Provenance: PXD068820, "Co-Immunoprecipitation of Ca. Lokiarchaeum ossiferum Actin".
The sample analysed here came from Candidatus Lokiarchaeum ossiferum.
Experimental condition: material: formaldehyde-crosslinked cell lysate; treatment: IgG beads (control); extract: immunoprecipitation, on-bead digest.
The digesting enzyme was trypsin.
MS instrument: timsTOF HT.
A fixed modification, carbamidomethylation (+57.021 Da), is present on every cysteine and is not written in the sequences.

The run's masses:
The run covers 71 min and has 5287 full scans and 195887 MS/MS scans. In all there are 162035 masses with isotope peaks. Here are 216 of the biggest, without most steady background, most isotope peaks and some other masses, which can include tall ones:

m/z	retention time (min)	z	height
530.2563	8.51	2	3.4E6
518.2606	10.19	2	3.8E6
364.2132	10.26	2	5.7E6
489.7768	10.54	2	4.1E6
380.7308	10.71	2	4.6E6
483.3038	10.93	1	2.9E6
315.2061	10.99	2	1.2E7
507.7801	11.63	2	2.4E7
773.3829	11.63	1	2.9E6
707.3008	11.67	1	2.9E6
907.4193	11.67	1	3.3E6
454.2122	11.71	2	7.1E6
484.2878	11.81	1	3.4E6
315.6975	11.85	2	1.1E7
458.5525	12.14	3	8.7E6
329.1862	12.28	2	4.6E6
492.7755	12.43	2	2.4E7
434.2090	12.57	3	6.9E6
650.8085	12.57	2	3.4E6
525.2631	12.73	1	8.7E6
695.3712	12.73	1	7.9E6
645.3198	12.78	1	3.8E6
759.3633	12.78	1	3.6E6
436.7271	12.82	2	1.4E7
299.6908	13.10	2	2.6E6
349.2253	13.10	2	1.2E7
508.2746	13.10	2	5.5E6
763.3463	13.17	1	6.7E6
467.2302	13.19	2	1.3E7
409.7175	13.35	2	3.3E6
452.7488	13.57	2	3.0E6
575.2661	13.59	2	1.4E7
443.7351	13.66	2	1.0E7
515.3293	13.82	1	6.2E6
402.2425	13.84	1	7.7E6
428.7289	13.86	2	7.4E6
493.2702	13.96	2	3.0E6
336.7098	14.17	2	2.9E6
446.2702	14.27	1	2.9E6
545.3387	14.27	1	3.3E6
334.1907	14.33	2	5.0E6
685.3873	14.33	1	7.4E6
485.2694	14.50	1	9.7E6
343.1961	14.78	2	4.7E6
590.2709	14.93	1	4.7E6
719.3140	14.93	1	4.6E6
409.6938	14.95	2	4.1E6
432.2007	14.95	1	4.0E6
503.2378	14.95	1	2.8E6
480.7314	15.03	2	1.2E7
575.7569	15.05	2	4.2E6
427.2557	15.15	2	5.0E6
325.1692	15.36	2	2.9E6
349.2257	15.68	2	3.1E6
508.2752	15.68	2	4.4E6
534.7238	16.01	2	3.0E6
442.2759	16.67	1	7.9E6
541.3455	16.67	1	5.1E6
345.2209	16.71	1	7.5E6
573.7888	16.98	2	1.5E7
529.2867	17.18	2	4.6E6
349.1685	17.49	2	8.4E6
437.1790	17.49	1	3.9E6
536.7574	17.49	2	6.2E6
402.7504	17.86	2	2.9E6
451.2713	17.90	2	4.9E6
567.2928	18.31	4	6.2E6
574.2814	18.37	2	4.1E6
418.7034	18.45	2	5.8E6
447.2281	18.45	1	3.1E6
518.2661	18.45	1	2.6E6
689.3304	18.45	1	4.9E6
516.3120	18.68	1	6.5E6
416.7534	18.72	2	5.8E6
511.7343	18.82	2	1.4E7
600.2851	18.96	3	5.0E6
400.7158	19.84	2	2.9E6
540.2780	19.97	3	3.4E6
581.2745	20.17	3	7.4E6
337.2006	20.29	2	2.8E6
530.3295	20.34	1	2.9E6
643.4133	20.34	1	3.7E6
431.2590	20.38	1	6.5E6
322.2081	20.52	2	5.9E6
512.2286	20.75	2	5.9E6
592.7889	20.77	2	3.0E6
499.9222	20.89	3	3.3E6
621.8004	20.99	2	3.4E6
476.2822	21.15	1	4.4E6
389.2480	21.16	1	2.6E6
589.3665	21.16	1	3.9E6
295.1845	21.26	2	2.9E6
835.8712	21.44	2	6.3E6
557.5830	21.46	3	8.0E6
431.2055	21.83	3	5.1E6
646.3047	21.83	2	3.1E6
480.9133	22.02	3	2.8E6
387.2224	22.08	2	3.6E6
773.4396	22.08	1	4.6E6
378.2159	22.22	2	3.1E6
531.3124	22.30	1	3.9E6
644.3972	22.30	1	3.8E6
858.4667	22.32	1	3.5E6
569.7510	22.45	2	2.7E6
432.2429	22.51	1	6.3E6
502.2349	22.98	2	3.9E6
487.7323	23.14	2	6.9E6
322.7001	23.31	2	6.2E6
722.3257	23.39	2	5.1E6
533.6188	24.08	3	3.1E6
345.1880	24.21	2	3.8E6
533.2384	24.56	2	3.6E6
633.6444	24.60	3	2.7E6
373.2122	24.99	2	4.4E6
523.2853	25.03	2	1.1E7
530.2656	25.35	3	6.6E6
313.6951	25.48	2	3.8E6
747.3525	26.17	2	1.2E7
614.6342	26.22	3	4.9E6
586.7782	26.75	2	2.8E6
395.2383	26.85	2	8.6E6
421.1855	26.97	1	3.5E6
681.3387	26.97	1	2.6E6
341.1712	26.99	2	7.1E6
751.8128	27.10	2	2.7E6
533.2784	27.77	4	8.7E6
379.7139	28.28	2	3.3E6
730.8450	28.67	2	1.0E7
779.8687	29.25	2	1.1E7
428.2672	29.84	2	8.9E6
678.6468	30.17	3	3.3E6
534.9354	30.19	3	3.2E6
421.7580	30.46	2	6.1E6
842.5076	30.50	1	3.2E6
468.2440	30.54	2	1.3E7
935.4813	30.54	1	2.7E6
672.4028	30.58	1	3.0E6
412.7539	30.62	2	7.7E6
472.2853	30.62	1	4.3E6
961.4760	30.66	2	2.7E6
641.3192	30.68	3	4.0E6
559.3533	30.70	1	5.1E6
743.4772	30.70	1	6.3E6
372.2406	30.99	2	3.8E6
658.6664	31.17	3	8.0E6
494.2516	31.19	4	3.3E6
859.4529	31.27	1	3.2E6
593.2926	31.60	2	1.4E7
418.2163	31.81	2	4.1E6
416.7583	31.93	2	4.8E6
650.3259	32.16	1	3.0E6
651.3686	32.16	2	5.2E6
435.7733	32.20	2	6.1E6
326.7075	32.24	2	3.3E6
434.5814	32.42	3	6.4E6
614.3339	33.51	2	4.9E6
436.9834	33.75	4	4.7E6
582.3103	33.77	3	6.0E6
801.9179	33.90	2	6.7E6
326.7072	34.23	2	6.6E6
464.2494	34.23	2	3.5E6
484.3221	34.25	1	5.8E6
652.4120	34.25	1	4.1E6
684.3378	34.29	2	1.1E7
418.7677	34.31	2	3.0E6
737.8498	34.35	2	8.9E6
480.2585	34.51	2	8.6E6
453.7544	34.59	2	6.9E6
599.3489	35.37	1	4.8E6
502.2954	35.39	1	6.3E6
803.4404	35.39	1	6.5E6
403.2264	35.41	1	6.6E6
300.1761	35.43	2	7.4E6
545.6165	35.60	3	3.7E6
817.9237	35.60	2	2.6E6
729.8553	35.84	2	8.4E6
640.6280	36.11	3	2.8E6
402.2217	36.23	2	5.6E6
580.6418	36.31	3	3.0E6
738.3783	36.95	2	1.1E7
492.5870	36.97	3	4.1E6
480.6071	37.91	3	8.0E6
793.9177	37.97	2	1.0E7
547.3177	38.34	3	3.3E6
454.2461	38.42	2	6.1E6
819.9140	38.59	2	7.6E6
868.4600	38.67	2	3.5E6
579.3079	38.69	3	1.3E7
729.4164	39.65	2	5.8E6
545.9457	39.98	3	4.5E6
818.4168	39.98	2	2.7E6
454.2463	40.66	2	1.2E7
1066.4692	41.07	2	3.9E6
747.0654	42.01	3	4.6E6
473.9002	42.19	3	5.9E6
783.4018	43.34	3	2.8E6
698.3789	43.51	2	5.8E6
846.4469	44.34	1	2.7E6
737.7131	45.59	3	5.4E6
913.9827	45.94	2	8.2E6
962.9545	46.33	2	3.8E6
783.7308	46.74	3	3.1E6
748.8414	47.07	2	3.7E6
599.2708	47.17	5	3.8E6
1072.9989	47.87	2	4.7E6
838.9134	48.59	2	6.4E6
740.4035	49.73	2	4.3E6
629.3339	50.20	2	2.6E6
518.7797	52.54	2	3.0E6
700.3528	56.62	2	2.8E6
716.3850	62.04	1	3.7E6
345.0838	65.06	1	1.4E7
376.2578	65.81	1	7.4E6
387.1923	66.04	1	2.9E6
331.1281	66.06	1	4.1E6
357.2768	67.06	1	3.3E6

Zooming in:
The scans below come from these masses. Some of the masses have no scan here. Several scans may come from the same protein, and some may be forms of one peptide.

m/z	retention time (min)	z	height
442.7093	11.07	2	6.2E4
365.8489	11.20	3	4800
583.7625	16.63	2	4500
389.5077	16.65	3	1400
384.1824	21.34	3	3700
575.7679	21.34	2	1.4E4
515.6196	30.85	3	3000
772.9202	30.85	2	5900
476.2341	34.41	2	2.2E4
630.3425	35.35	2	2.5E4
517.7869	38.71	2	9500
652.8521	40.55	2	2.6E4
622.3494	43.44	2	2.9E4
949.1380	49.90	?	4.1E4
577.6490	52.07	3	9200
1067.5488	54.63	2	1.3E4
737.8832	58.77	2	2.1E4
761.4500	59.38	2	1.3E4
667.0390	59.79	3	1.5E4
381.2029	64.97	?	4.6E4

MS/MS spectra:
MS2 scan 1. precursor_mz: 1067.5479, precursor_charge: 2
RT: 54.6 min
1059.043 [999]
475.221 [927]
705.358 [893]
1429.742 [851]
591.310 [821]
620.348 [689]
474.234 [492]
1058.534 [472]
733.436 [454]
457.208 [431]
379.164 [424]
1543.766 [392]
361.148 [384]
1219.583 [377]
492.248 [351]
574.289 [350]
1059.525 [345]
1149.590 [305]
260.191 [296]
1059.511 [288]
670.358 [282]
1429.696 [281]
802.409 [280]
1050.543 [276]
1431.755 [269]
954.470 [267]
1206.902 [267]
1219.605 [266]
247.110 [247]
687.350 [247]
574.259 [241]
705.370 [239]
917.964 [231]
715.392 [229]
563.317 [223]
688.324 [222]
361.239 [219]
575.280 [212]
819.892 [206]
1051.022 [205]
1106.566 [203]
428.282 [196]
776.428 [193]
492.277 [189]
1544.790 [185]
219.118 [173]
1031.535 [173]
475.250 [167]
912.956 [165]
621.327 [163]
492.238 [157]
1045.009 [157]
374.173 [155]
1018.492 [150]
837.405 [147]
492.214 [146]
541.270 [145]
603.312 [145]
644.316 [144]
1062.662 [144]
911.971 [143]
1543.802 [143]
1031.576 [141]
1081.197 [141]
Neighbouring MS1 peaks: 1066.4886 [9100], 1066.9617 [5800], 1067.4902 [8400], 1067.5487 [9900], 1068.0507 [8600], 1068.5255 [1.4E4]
Explained peaks:
  361.239 y3 +TLK
  492.277 y4 +M
  620.348 y5 +Q
  733.436 y6 +L
  1219.605 y10
  1429.742 y12 +PI
  1543.766 y13 +N
  379.164 b3 +QYS
  492.248 b4 +I
  591.310 b5 +V
  705.358 b6 +N
  802.409 b7 +P
  475.250 y4-NH3
  603.312 y5-NH3
  361.148 b3-H2O
  474.234 b4-H2O
  475.221 b4-NH3
  574.289 b5-NH3
  687.350 b6-H2O
  688.324 b6-NH3
  563.317 a5
  1058.534 prec-H2O²⁺
  1059.043 prec-NH3²⁺
Suggested sequence: QYSIVNPINEQDLQMTLK
Reliability: 0.99
Not ruled out: none in contention
Protein: Acetate--CoA ligase [ADP-forming] II subunit alpha (NEF87_004163, A0ABY6HWH2)

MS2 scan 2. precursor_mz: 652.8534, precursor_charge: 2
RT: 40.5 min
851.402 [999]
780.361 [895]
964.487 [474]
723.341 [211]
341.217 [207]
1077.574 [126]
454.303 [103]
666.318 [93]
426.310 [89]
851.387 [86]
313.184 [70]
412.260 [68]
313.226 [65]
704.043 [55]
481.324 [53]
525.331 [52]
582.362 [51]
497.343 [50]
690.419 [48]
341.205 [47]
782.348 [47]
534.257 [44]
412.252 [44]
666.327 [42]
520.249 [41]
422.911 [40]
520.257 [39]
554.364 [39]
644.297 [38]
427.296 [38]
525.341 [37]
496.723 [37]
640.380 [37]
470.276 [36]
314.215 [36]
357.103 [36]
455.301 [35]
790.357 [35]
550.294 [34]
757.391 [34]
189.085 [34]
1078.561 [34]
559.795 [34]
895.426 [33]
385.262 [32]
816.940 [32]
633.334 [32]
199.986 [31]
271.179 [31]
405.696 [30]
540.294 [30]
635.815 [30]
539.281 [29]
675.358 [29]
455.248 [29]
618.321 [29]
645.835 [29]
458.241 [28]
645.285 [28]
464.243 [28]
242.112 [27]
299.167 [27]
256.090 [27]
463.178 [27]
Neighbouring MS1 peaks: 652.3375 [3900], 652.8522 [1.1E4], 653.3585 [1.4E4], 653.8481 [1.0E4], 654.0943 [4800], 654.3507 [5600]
Explained peaks:
  666.318 y6
  723.341 y7 +G
  780.361 y8 +G
  851.402 y9 +A
  964.487 y10 +I
  1077.574 y11 +I
  539.281 y11²⁺
  341.217 b4
  454.303 b5 +I
  525.341 b6 +A
  582.362 b7 +G
  313.226 a4
  426.310 a5
  497.343 a6
  554.364 a7
Suggested sequence: GAVIIAGGFSEAGR
Reliability: 0.90
Not ruled out: none in contention
Protein: Acetate--CoA ligase [ADP-forming] II subunit alpha (NEF87_004163, A0ABY6HWH2)

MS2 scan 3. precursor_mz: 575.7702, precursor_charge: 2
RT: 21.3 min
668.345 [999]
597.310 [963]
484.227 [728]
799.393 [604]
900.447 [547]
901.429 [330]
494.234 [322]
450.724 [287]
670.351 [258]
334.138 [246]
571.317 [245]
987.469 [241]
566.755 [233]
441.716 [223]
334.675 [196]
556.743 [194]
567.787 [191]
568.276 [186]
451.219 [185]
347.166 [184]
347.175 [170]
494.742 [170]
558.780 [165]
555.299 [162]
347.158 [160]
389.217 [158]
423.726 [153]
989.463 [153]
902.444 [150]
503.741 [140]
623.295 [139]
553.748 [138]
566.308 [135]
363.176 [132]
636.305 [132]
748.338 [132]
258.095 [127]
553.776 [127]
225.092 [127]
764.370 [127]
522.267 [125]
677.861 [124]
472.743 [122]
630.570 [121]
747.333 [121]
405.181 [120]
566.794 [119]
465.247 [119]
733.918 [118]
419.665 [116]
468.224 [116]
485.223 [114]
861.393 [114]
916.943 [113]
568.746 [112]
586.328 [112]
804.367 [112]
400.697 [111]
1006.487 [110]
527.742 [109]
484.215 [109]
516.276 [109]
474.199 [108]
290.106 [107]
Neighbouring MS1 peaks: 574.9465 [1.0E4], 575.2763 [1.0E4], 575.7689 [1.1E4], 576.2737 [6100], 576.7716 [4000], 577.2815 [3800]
Explained peaks:
  347.166 y3 +GDR
  484.227 y4 +H
  597.310 y5 +I
  668.345 y6 +A
  334.675 y6²⁺
  799.393 y7 +M
  900.447 y8 +T
  450.724 y8²⁺
  987.469 y9 +S
  494.234 y9²⁺
  804.367 b7
  861.393 b8 +G
  441.716 y8-H2O²⁺
  485.223 y9-H2O²⁺
  334.138 b3-H2O
  566.755 prec-H2O²⁺
Suggested sequence: YSTMAIHGDR
Reliability: 0.99
Not ruled out: none in contention
Protein: Acetate--CoA ligase [ADP-forming] II subunit alpha (NEF87_004163, A0ABY6HWH2)

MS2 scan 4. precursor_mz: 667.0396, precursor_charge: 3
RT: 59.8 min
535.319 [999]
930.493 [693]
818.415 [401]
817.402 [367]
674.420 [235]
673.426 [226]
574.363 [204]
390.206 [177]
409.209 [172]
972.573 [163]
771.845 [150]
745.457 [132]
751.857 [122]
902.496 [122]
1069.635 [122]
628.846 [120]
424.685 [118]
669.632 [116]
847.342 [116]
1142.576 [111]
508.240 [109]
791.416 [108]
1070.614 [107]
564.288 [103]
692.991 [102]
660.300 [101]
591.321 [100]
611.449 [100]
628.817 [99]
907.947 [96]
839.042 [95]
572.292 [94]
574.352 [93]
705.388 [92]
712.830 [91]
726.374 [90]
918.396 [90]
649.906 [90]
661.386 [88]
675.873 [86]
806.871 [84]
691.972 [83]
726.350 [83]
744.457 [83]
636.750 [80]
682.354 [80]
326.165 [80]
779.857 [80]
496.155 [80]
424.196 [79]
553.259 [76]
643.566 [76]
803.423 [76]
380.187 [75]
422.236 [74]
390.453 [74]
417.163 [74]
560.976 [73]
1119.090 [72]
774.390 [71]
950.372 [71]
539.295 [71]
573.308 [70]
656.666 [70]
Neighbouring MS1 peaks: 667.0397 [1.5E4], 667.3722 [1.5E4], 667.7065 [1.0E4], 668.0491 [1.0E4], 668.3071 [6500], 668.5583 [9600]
Explained peaks:
  574.352 y6
  673.426 y7 +V
  744.457 y8 +A
  972.573 y10 +DL
  1069.635 y11 +P
  535.319 y11²⁺
  591.321 b5
  817.402 b7 +PE
  409.209 b7²⁺
  930.493 b8 +I
  1142.576 b10 +PD
  573.308 b5-H2O
  902.496 a8
Suggested sequence: SFDKLPEIPDLAVVAVSAK
Reliability: 0.90
Not ruled out: none in contention
Protein: Acetate--CoA ligase [ADP-forming] II subunit alpha (NEF87_004163, A0ABY6HWH2)

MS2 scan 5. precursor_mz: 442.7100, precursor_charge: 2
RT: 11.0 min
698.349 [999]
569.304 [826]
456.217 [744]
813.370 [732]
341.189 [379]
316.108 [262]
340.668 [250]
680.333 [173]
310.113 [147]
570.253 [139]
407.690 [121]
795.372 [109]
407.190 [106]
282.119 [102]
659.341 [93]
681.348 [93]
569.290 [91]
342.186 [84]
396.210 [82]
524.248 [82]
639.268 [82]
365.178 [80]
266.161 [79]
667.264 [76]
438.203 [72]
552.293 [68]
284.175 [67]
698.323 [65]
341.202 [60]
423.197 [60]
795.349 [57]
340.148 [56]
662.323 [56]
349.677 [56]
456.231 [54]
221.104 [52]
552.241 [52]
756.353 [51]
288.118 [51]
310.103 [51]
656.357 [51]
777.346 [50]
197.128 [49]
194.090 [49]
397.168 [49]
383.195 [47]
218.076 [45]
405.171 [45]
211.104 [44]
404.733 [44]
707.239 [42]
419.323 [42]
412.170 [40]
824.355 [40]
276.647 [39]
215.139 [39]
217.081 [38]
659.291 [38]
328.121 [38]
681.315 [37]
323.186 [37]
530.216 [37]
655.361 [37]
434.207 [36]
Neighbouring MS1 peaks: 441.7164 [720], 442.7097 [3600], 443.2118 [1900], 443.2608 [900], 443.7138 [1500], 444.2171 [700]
Explained peaks:
  284.175 y2 +HK
  341.189 y3 +G
  456.217 y4 +D
  569.304 y5 +I
  698.349 y6 +E
  349.677 y6²⁺
  813.370 y7 +D
  407.190 y7²⁺
  316.108 b3 +ADE
  266.161 y2-H2O
  438.203 y4-H2O
  276.647 y5-NH3²⁺
  680.333 y6-H2O
  681.315 y6-NH3
  340.668 y6-H2O²⁺
  795.372 y7-H2O
  288.118 a3
  310.113 DGH internal
  423.197 IDGH internal
Suggested sequence: ADEIDGHK
Reliability: 0.99
Not ruled out: none in contention
Protein: Acetate--CoA ligase [ADP-forming] II subunit alpha (NEF87_004163, A0ABY6HWH2)

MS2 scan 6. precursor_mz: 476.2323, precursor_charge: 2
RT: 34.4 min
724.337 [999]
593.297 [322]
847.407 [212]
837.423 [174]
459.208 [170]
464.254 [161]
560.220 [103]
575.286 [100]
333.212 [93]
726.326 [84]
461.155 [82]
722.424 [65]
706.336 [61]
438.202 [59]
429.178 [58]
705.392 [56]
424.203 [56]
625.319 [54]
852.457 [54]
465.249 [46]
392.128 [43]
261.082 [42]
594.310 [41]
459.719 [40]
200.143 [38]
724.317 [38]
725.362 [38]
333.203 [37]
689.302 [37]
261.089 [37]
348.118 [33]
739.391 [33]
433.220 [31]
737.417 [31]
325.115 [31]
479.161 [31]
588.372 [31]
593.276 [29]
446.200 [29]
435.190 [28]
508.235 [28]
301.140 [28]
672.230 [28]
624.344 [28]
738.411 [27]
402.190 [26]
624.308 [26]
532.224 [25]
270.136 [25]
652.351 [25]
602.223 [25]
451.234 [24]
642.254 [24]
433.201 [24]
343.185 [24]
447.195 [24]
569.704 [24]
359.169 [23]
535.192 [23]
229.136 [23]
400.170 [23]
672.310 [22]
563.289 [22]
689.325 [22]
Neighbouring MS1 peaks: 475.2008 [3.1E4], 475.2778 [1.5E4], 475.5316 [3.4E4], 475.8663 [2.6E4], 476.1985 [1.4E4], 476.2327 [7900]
Explained peaks:
  333.212 y3 +SVK
  464.254 y4 +M
  593.297 y5 +E
  724.337 y6 +M
  837.423 y7 +L
  575.286 y5-H2O
  261.089 ME internal
  392.128 MEM internal
  479.161 MEMS internal
Suggested sequence: NLMEMSVK
Reliability: 0.99
Not ruled out: none in contention
Protein: Acetate--CoA ligase [ADP-forming] II subunit alpha (NEF87_004163, A0ABY6HWH2)

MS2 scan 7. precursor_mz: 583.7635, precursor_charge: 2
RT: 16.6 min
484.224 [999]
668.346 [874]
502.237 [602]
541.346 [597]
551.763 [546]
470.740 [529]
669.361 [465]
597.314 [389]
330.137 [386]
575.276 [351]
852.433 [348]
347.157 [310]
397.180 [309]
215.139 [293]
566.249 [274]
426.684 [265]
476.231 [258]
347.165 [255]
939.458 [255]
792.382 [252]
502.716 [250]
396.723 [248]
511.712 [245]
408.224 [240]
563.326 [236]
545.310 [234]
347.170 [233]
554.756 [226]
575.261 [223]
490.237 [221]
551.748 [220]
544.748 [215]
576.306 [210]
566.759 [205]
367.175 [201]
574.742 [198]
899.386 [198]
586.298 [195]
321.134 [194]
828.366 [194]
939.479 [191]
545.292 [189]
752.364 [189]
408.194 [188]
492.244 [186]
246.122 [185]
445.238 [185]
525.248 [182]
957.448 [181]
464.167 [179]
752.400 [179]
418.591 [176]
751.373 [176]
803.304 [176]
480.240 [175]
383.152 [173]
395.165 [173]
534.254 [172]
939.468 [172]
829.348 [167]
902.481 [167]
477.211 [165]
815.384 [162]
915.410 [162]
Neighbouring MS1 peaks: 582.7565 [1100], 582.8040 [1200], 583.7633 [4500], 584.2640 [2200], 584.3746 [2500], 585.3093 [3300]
Compared with scan 3, the neutral mass is about 15.99 Da heavier. Recurring here: scan 3's y3, y4, y5 and y6. Moved by the same mass, divided by the ion's charge: that scan's y7 to 815.384, y9²⁺ to 502.237.
Explained peaks:
  347.165 y3 +GDR
  484.224 y4 +H
  597.314 y5 +I
  668.346 y6 +A
  815.384 y7 +M[+15.9949]
  408.194 y7²⁺
  502.237 y9²⁺ +ST
  330.137 y3-NH3
  852.433 y8-CH4SO
  899.386 y8-NH3
  939.458 y9-CH4SO
  551.763 prec-CH4SO²⁺
  575.261 prec-NH3²⁺
Suggested sequence: YSTM[+15.9949]AIHGDR
Reliability: 0.99
Not ruled out: none in contention
Protein: Acetate--CoA ligase [ADP-forming] II subunit alpha (NEF87_004163, A0ABY6HWH2)

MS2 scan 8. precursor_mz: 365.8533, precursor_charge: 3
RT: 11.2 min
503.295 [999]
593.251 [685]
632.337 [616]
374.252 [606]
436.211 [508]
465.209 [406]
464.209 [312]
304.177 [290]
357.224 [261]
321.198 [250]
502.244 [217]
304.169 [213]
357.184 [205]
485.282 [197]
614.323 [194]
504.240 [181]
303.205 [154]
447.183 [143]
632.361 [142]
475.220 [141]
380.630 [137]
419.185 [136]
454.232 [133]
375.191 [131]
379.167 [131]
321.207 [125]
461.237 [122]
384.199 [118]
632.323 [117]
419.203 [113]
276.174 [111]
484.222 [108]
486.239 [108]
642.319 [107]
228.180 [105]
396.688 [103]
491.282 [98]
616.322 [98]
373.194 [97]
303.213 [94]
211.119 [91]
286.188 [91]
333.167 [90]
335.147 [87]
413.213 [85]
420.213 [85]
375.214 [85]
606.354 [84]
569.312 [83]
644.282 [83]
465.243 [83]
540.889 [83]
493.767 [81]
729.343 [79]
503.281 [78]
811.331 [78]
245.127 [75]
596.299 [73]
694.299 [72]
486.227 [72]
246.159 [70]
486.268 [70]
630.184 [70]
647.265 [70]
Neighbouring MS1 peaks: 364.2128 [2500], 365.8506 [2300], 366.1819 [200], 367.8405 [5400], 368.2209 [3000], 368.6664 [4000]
Explained peaks:
  303.213 y2 +RK
  374.252 y3 +A
  503.295 y4 +E
  632.337 y5 +E
  396.688 y6²⁺ +C
  304.177 b2 +RF
  464.209 b3 +C
  593.251 b4 +E
  475.220 b7²⁺ +EAR
  286.188 y2-NH3
  357.224 y3-NH3
  485.282 y4-H2O
  486.268 y4-NH3
  614.323 y5-H2O
  447.183 b3-NH3
  436.211 a3
Suggested sequence: RFCEEARK
Reliability: 0.99
Not ruled out: none in contention
Protein: Acetate--CoA ligase [ADP-forming] II subunit alpha (NEF87_004163, A0ABY6HWH2)

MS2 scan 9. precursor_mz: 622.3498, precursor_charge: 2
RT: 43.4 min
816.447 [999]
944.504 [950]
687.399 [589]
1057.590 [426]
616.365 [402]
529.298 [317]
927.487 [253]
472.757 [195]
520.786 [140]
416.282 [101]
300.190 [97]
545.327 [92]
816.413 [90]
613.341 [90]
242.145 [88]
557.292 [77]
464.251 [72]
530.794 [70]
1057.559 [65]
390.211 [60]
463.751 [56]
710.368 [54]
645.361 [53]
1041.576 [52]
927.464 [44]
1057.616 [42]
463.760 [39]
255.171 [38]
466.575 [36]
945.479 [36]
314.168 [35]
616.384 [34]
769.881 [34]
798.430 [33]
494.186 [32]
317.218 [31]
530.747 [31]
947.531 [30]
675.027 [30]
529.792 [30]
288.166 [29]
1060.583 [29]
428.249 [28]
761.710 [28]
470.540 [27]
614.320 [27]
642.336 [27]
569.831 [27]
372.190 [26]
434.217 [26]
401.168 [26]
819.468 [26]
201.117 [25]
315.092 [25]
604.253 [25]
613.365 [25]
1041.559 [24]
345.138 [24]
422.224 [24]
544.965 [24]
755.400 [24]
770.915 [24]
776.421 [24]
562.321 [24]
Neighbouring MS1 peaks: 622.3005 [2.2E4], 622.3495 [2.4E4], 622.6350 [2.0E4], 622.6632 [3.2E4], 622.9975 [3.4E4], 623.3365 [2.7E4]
Explained peaks:
  416.282 y4
  545.327 y5 +E
  616.365 y6 +A
  687.399 y7 +A
  816.447 y8 +E
  944.504 y9 +Q
  472.757 y9²⁺
  1057.590 y10 +I
  529.298 y10²⁺
  300.190 b3 +SVI
  428.249 b4 +Q
  557.292 b5 +E
  798.430 y8-H2O
  927.487 y9-NH3
  463.751 y9-H2O²⁺
  520.786 y10-NH3²⁺
  569.831 y11-H2O²⁺
  613.341 prec-H2O²⁺
  314.168 AEL internal
  401.168 EAAE internal
Suggested sequence: SVIQEAAELGVK
Reliability: 0.99
Not ruled out: none in contention
Protein: Acetate--CoA ligase [ADP-forming] II subunit alpha (NEF87_004163, A0ABY6HWH2)

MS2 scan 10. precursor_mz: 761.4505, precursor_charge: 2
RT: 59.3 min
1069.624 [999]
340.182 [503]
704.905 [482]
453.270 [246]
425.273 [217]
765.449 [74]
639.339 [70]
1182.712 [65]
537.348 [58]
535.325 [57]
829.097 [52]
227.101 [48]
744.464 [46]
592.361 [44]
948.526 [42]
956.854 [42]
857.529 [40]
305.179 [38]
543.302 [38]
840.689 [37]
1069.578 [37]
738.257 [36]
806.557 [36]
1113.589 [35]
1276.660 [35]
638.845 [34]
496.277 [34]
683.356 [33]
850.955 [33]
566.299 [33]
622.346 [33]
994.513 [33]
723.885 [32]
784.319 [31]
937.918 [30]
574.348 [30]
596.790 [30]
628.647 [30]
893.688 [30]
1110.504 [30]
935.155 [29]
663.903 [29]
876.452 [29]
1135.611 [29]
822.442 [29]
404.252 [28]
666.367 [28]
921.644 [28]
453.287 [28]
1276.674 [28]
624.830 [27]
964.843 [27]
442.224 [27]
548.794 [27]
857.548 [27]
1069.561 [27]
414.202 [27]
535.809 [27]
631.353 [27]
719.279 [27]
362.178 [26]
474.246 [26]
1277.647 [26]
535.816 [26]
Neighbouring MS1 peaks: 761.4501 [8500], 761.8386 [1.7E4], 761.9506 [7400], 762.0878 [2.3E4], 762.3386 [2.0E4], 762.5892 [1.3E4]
Compared with scan 4, the neutral mass is about 477.21 Da lighter. The peaks in common include scan 4's y6, y8, y11 and y11²⁺. Shifted by that mass: scan 4's b7 to 340.182 (b3 here).
Explained peaks:
  305.179 y3 +SAK
  404.252 y4 +V
  574.348 y6 +VA
  744.464 y8 +AV
  857.548 y9 +L
  1069.624 y11 +PD
  535.325 y11²⁺
  1182.712 y12 +I
  704.905 y14²⁺ +PE
  340.182 b3 +LPE
  453.270 b4 +I
  948.526 b9
  425.273 a4
  227.101 PE internal
  496.277 PDLAV internal
Suggested sequence: LPEIPDLAVVAVSAK
Reliability: 0.99
Not ruled out: none in contention
Protein: Acetate--CoA ligase [ADP-forming] II subunit alpha (NEF87_004163, A0ABY6HWH2)

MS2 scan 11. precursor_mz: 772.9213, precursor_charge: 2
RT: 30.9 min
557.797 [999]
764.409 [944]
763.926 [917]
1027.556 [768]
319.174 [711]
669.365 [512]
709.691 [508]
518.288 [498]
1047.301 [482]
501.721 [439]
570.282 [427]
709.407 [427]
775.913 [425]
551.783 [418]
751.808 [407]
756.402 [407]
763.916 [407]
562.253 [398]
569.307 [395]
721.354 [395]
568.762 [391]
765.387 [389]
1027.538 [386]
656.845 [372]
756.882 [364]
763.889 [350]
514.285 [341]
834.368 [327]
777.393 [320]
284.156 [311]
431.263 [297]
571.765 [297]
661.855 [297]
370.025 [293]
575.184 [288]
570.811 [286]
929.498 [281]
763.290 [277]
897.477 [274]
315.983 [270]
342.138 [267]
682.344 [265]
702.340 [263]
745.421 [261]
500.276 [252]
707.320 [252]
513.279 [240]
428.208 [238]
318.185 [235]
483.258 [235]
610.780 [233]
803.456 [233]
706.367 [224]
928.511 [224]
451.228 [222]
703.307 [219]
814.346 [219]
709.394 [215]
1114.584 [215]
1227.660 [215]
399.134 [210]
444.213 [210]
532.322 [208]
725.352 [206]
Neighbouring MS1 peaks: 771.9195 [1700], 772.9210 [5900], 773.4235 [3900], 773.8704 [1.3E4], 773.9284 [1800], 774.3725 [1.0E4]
Explained peaks:
  431.263 y4
  518.288 y5 +S
  513.279 b4
  669.365 b6 +GV
  756.402 b7 +S
  1027.556 b10 +TAV
  514.285 b10²⁺
  1114.584 b11 +S
  557.797 b11²⁺
  1227.660 b12 +I
  500.276 y5-H2O
  763.916 prec-H2O²⁺
  764.409 prec-NH3²⁺
Suggested sequence: ERNIGVSTAVSIGNK
Reliability: 0.90
Not ruled out: none in contention
Protein: Acetate--CoA ligase [ADP-forming] II subunit alpha (NEF87_004163, A0ABY6HWH2)

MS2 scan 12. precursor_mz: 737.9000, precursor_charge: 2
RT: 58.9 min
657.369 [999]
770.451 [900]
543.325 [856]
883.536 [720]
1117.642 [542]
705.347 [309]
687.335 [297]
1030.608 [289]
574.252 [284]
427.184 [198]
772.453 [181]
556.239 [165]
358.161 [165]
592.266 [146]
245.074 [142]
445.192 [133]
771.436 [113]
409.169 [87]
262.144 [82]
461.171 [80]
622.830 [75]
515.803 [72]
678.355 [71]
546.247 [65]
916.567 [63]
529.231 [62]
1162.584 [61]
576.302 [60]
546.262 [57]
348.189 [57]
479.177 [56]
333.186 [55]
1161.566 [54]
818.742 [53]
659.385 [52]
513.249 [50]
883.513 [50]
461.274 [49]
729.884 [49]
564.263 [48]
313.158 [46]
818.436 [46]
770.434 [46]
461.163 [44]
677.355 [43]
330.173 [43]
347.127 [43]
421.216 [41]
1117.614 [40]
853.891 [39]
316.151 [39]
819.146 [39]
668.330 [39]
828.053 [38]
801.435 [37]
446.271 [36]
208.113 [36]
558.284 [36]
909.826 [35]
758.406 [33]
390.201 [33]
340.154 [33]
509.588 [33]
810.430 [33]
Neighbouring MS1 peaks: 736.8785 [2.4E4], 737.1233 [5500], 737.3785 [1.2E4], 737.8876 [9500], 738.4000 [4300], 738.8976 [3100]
Explained peaks:
  333.186 y3 +ASR
  446.271 y4 +I
  543.325 y5 +P
  657.369 y6 +N
  770.451 y7 +L
  883.536 y8 +L
  1030.608 y9 +F
  515.803 y9²⁺
  1117.642 y10 +S
  245.074 b2 +ED
  358.161 b3 +I
  445.192 b4 +S
  592.266 b5 +F
  705.347 b6 +L
  818.436 b7 +L
  340.154 b3-H2O
  427.184 b4-H2O
  574.252 b5-H2O
  687.335 b6-H2O
  330.173 a3
  564.263 a5
  677.355 a6
  316.151 DIS internal
  348.189 ISF internal
  461.274 ISFL internal
Suggested sequence: EDISFLLNPIASR
Reliability: 0.99
Not ruled out: none in contention
Protein: Acetate--CoA ligase [ADP-forming] II subunit alpha (NEF87_004163, A0ABY6HWH2)

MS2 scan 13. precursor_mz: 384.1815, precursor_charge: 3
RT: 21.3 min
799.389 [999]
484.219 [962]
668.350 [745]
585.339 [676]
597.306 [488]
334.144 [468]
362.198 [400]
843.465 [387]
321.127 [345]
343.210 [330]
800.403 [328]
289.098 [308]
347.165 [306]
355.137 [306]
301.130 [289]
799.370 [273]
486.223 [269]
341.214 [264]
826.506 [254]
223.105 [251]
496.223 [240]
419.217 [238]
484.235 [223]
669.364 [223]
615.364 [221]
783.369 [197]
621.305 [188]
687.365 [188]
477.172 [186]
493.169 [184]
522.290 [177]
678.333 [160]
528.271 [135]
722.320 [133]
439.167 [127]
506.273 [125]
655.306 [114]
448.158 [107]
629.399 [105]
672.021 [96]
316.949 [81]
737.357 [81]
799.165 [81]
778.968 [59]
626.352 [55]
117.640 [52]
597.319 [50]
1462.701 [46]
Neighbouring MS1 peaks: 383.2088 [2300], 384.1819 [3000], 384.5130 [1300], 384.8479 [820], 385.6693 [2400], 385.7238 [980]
Same neutral mass as scan 3, in a different charge state and at about the same time. The peaks in common include scan 3's y3, y4, y5, y6 and y7.
Explained peaks:
  347.165 y3 +GDR
  484.219 y4 +H
  597.306 y5 +I
  668.350 y6 +A
  799.389 y7 +M
  334.144 b3-H2O
  223.105 a2
Suggested sequence: YSTMAIHGDR
Reliability: 0.99
Not ruled out: none in contention
Protein: Acetate--CoA ligase [ADP-forming] II subunit alpha (NEF87_004163, A0ABY6HWH2)

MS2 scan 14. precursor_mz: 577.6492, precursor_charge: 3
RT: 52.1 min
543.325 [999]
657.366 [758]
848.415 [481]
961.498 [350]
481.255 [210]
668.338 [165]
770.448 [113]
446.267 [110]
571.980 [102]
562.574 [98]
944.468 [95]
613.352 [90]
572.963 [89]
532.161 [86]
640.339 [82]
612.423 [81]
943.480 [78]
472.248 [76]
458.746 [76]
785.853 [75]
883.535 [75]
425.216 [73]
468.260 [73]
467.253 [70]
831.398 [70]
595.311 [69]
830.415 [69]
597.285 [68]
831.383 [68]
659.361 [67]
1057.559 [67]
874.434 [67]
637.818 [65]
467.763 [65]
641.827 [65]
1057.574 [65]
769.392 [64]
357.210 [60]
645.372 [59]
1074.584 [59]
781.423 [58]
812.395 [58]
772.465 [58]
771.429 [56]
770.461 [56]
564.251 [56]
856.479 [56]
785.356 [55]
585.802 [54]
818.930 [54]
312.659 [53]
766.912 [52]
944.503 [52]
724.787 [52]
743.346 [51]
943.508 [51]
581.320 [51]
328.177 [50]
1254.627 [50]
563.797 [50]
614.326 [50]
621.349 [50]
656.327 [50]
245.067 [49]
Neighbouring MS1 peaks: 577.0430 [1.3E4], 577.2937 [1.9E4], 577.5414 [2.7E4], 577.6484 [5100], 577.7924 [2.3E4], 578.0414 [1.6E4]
Compared with scan 12, the neutral mass is about 256.14 Da heavier. Shared peaks include that scan's y4, y5, y6, y7 and y8. Shifted by that mass: scan 12's b5 to 848.415 (b7 here), b6 to 961.498 (b8 here), b7 to 1074.584 (b9 here).
Explained peaks:
  446.267 y4
  543.325 y5 +P
  657.366 y6 +N
  770.448 y7 +L
  883.535 y8 +L
  848.415 b7
  961.498 b8 +L
  481.255 b8²⁺
  1074.584 b9 +L
  640.339 y6-NH3
  597.285 b5-NH3
  831.383 b7-NH3
  943.480 b8-H2O
  944.468 b8-NH3
  472.248 b8-H2O²⁺
  1057.559 b9-NH3
  571.980 prec-NH3³⁺
Suggested sequence: QKEDISFLLNPIASR
Reliability: 0.90
Not ruled out: none in contention
Protein: Acetate--CoA ligase [ADP-forming] II subunit alpha (NEF87_004163, A0ABY6HWH2)

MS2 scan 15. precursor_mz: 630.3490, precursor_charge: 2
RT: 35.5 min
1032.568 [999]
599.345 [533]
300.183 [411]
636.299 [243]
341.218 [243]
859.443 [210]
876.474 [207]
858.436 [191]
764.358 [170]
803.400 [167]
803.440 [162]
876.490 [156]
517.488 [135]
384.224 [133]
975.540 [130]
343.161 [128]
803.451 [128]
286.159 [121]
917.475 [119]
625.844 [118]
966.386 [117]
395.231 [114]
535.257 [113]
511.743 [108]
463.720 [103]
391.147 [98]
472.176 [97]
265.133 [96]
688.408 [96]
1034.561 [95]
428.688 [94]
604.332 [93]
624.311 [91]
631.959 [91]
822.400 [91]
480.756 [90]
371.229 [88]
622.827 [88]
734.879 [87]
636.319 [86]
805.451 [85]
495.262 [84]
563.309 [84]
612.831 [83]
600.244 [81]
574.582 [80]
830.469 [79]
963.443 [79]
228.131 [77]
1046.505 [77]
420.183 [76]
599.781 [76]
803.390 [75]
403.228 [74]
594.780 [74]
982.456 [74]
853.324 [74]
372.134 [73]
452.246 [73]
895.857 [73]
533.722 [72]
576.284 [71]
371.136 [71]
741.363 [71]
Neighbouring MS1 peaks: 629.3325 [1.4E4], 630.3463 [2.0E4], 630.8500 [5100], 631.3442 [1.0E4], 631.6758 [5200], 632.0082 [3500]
Explained peaks:
  688.408 y7
  395.231 y8²⁺ +T
  876.474 y9 +S
  975.540 y10 +V
  1032.568 y11 +G
  228.131 b2 +NI
  384.224 b4 +GV
  599.345 y6-H2O
  300.183 y6-H2O²⁺
  859.443 y9-NH3
  371.229 AVSI internal
Suggested sequence: NIGVSTAVSIGNK
Reliability: 0.90
Not ruled out: none in contention
Protein: Acetate--CoA ligase [ADP-forming] II subunit alpha (NEF87_004163, A0ABY6HWH2)

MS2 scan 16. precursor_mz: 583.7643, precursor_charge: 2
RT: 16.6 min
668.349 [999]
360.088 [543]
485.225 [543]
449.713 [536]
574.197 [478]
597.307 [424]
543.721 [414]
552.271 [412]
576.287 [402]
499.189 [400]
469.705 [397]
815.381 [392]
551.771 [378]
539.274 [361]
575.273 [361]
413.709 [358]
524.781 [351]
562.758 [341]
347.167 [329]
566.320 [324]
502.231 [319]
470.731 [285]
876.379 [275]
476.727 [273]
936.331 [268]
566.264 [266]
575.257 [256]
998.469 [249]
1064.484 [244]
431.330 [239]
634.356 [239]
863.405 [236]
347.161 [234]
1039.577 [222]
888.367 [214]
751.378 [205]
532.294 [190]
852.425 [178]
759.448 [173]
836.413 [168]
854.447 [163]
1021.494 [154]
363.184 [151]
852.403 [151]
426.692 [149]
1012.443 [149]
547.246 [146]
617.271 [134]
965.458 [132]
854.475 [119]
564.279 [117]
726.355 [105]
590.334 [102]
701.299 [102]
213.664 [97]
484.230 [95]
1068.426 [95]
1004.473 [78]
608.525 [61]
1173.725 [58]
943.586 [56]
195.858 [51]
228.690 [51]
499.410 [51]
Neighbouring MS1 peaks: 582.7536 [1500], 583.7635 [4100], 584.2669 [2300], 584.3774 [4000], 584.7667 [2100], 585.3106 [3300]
Same precursor as scan 7 and at about the same time. Recurring here: scan 7's y3, y4, y5, y6, y7 and y9²⁺.
Explained peaks:
  347.167 y3 +GDR
  484.230 y4 +H
  597.307 y5 +I
  668.349 y6 +A
  815.381 y7 +M[+15.9949]
  502.231 y9²⁺ +ST
  499.189 b4
  751.378 y7-CH4SO
  852.425 y8-CH4SO
  449.713 y8-H2O²⁺
  575.257 prec-NH3²⁺
Suggested sequence: YSTM[+15.9949]AIHGDR
Reliability: 0.99
Not ruled out: none in contention
Protein: Acetate--CoA ligase [ADP-forming] II subunit alpha (NEF87_004163, A0ABY6HWH2)

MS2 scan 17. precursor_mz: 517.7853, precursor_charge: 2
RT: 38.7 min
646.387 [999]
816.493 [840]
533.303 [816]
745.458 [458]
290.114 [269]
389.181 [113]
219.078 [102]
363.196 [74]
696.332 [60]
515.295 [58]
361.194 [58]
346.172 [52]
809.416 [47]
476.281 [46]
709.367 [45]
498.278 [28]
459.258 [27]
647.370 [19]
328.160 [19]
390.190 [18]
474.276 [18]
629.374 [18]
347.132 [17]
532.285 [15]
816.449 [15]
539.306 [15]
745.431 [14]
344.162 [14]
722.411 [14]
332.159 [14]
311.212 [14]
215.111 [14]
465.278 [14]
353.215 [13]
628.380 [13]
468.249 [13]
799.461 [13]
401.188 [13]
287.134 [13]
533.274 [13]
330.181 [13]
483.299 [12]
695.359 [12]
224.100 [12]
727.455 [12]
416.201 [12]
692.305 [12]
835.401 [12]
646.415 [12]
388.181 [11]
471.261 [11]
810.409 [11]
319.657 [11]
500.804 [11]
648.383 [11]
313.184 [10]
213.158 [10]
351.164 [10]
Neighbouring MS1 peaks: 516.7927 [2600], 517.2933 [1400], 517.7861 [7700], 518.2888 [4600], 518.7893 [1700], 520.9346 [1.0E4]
Explained peaks:
  363.196 y3 +STR
  476.281 y4 +L
  533.303 y5 +G
  646.387 y6 +I
  745.458 y7 +V
  816.493 y8 +A
  474.276 y9²⁺ +M
  219.078 b2 +SM
  290.114 b3 +A
  389.181 b4 +V
  346.172 y3-NH3
  459.258 y4-NH3
  515.295 y5-H2O
  628.380 y6-H2O
  727.455 y7-H2O
  799.461 y8-NH3
  213.158 VI internal
Suggested sequence: SMAVIGLSTR
Reliability: 0.99
Not ruled out: none in contention
Protein: Acetate--CoA ligase [ADP-forming] II subunit alpha (NEF87_004163, A0ABY6HWH2)

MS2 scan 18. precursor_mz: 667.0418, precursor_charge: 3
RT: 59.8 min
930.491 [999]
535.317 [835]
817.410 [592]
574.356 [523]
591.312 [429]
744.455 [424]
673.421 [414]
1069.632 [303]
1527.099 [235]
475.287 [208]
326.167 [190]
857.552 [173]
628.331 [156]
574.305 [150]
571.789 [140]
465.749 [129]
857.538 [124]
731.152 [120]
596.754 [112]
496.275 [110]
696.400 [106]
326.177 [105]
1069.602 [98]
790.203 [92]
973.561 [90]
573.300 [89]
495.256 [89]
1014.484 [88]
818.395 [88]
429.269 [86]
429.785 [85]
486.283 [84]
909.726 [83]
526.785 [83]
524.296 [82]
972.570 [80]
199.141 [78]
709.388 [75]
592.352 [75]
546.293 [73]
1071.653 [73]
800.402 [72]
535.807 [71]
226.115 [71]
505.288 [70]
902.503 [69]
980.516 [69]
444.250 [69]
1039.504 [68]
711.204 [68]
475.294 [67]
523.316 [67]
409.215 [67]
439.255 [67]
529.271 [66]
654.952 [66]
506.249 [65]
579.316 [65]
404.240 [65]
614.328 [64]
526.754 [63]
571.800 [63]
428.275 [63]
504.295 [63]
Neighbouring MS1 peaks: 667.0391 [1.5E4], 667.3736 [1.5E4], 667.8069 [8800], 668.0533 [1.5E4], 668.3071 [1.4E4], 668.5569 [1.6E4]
Same precursor as scan 4 and at about the same time. Recurring here: that scan's b7²⁺, b8, y6, y7, y8, y10, y11 and y11²⁺.
Explained peaks:
  475.287 y5
  574.356 y6 +V
  673.421 y7 +V
  744.455 y8 +A
  857.552 y9 +L
  429.269 y9²⁺
  972.570 y10 +D
  1069.632 y11 +P
  535.317 y11²⁺
  591.312 b5
  817.410 b7 +PE
  409.215 b7²⁺
  930.491 b8 +I
  465.749 b8²⁺
  571.789 b10²⁺ +PD
  628.331 b11²⁺ +L
  696.400 y14-NH3²⁺
  573.300 b5-H2O
  439.255 IPDL internal
  496.275 PDLAV internal
Suggested sequence: SFDKLPEIPDLAVVAVSAK
Reliability: 0.99
Not ruled out: none in contention
Protein: Acetate--CoA ligase [ADP-forming] II subunit alpha (NEF87_004163, A0ABY6HWH2)

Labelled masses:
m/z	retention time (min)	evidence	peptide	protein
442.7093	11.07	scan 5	ADEIDGHK	Acetate--CoA ligase [ADP-forming] II subunit alpha (A0ABY6HWH2)
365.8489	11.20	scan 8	RFCEEARK	Acetate--CoA ligase [ADP-forming] II subunit alpha (A0ABY6HWH2)
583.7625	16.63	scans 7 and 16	YSTM[+15.9949]AIHGDR	Acetate--CoA ligase [ADP-forming] II subunit alpha (A0ABY6HWH2)
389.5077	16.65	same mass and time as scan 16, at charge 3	YSTM[+15.9949]AIHGDR	Acetate--CoA ligase [ADP-forming] II subunit alpha (A0ABY6HWH2)
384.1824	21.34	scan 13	YSTMAIHGDR	Acetate--CoA ligase [ADP-forming] II subunit alpha (A0ABY6HWH2)
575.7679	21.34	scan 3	YSTMAIHGDR	Acetate--CoA ligase [ADP-forming] II subunit alpha (A0ABY6HWH2)
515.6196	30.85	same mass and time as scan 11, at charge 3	ERNIGVSTAVSIGNK	Acetate--CoA ligase [ADP-forming] II subunit alpha (A0ABY6HWH2)
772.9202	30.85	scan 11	ERNIGVSTAVSIGNK	Acetate--CoA ligase [ADP-forming] II subunit alpha (A0ABY6HWH2)
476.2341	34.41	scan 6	NLMEMSVK	Acetate--CoA ligase [ADP-forming] II subunit alpha (A0ABY6HWH2)
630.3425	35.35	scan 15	NIGVSTAVSIGNK	Acetate--CoA ligase [ADP-forming] II subunit alpha (A0ABY6HWH2)
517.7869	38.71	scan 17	SMAVIGLSTR	Acetate--CoA ligase [ADP-forming] II subunit alpha (A0ABY6HWH2)
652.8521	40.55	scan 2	GAVIIAGGFSEAGR	Acetate--CoA ligase [ADP-forming] II subunit alpha (A0ABY6HWH2)
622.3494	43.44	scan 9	SVIQEAAELGVK	Acetate--CoA ligase [ADP-forming] II subunit alpha (A0ABY6HWH2)
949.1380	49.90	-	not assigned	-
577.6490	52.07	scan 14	QKEDISFLLNPIASR	Acetate--CoA ligase [ADP-forming] II subunit alpha (A0ABY6HWH2)
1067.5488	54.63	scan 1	QYSIVNPINEQDLQMTLK	Acetate--CoA ligase [ADP-forming] II subunit alpha (A0ABY6HWH2)
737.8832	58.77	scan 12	EDISFLLNPIASR	Acetate--CoA ligase [ADP-forming] II subunit alpha (A0ABY6HWH2)
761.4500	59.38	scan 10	LPEIPDLAVVAVSAK	Acetate--CoA ligase [ADP-forming] II subunit alpha (A0ABY6HWH2)
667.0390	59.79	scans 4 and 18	SFDKLPEIPDLAVVAVSAK	Acetate--CoA ligase [ADP-forming] II subunit alpha (A0ABY6HWH2)
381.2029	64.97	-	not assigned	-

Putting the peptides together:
- Scans 1, 2, 3, 4, 5, 6, 7, 8, 9, 10, 11, 12, 13, 14, 15, 16, 17 and 18: 14 peptides of Acetate--CoA ligase [ADP-forming] II subunit alpha (NEF87_004163, A0ABY6HWH2). These scans cover residues 19-28, 41-48, 56-63, 67-85, 89-114, 186-200, 235-242, 282-299, 311-320 and 352-366 of its 487 residues.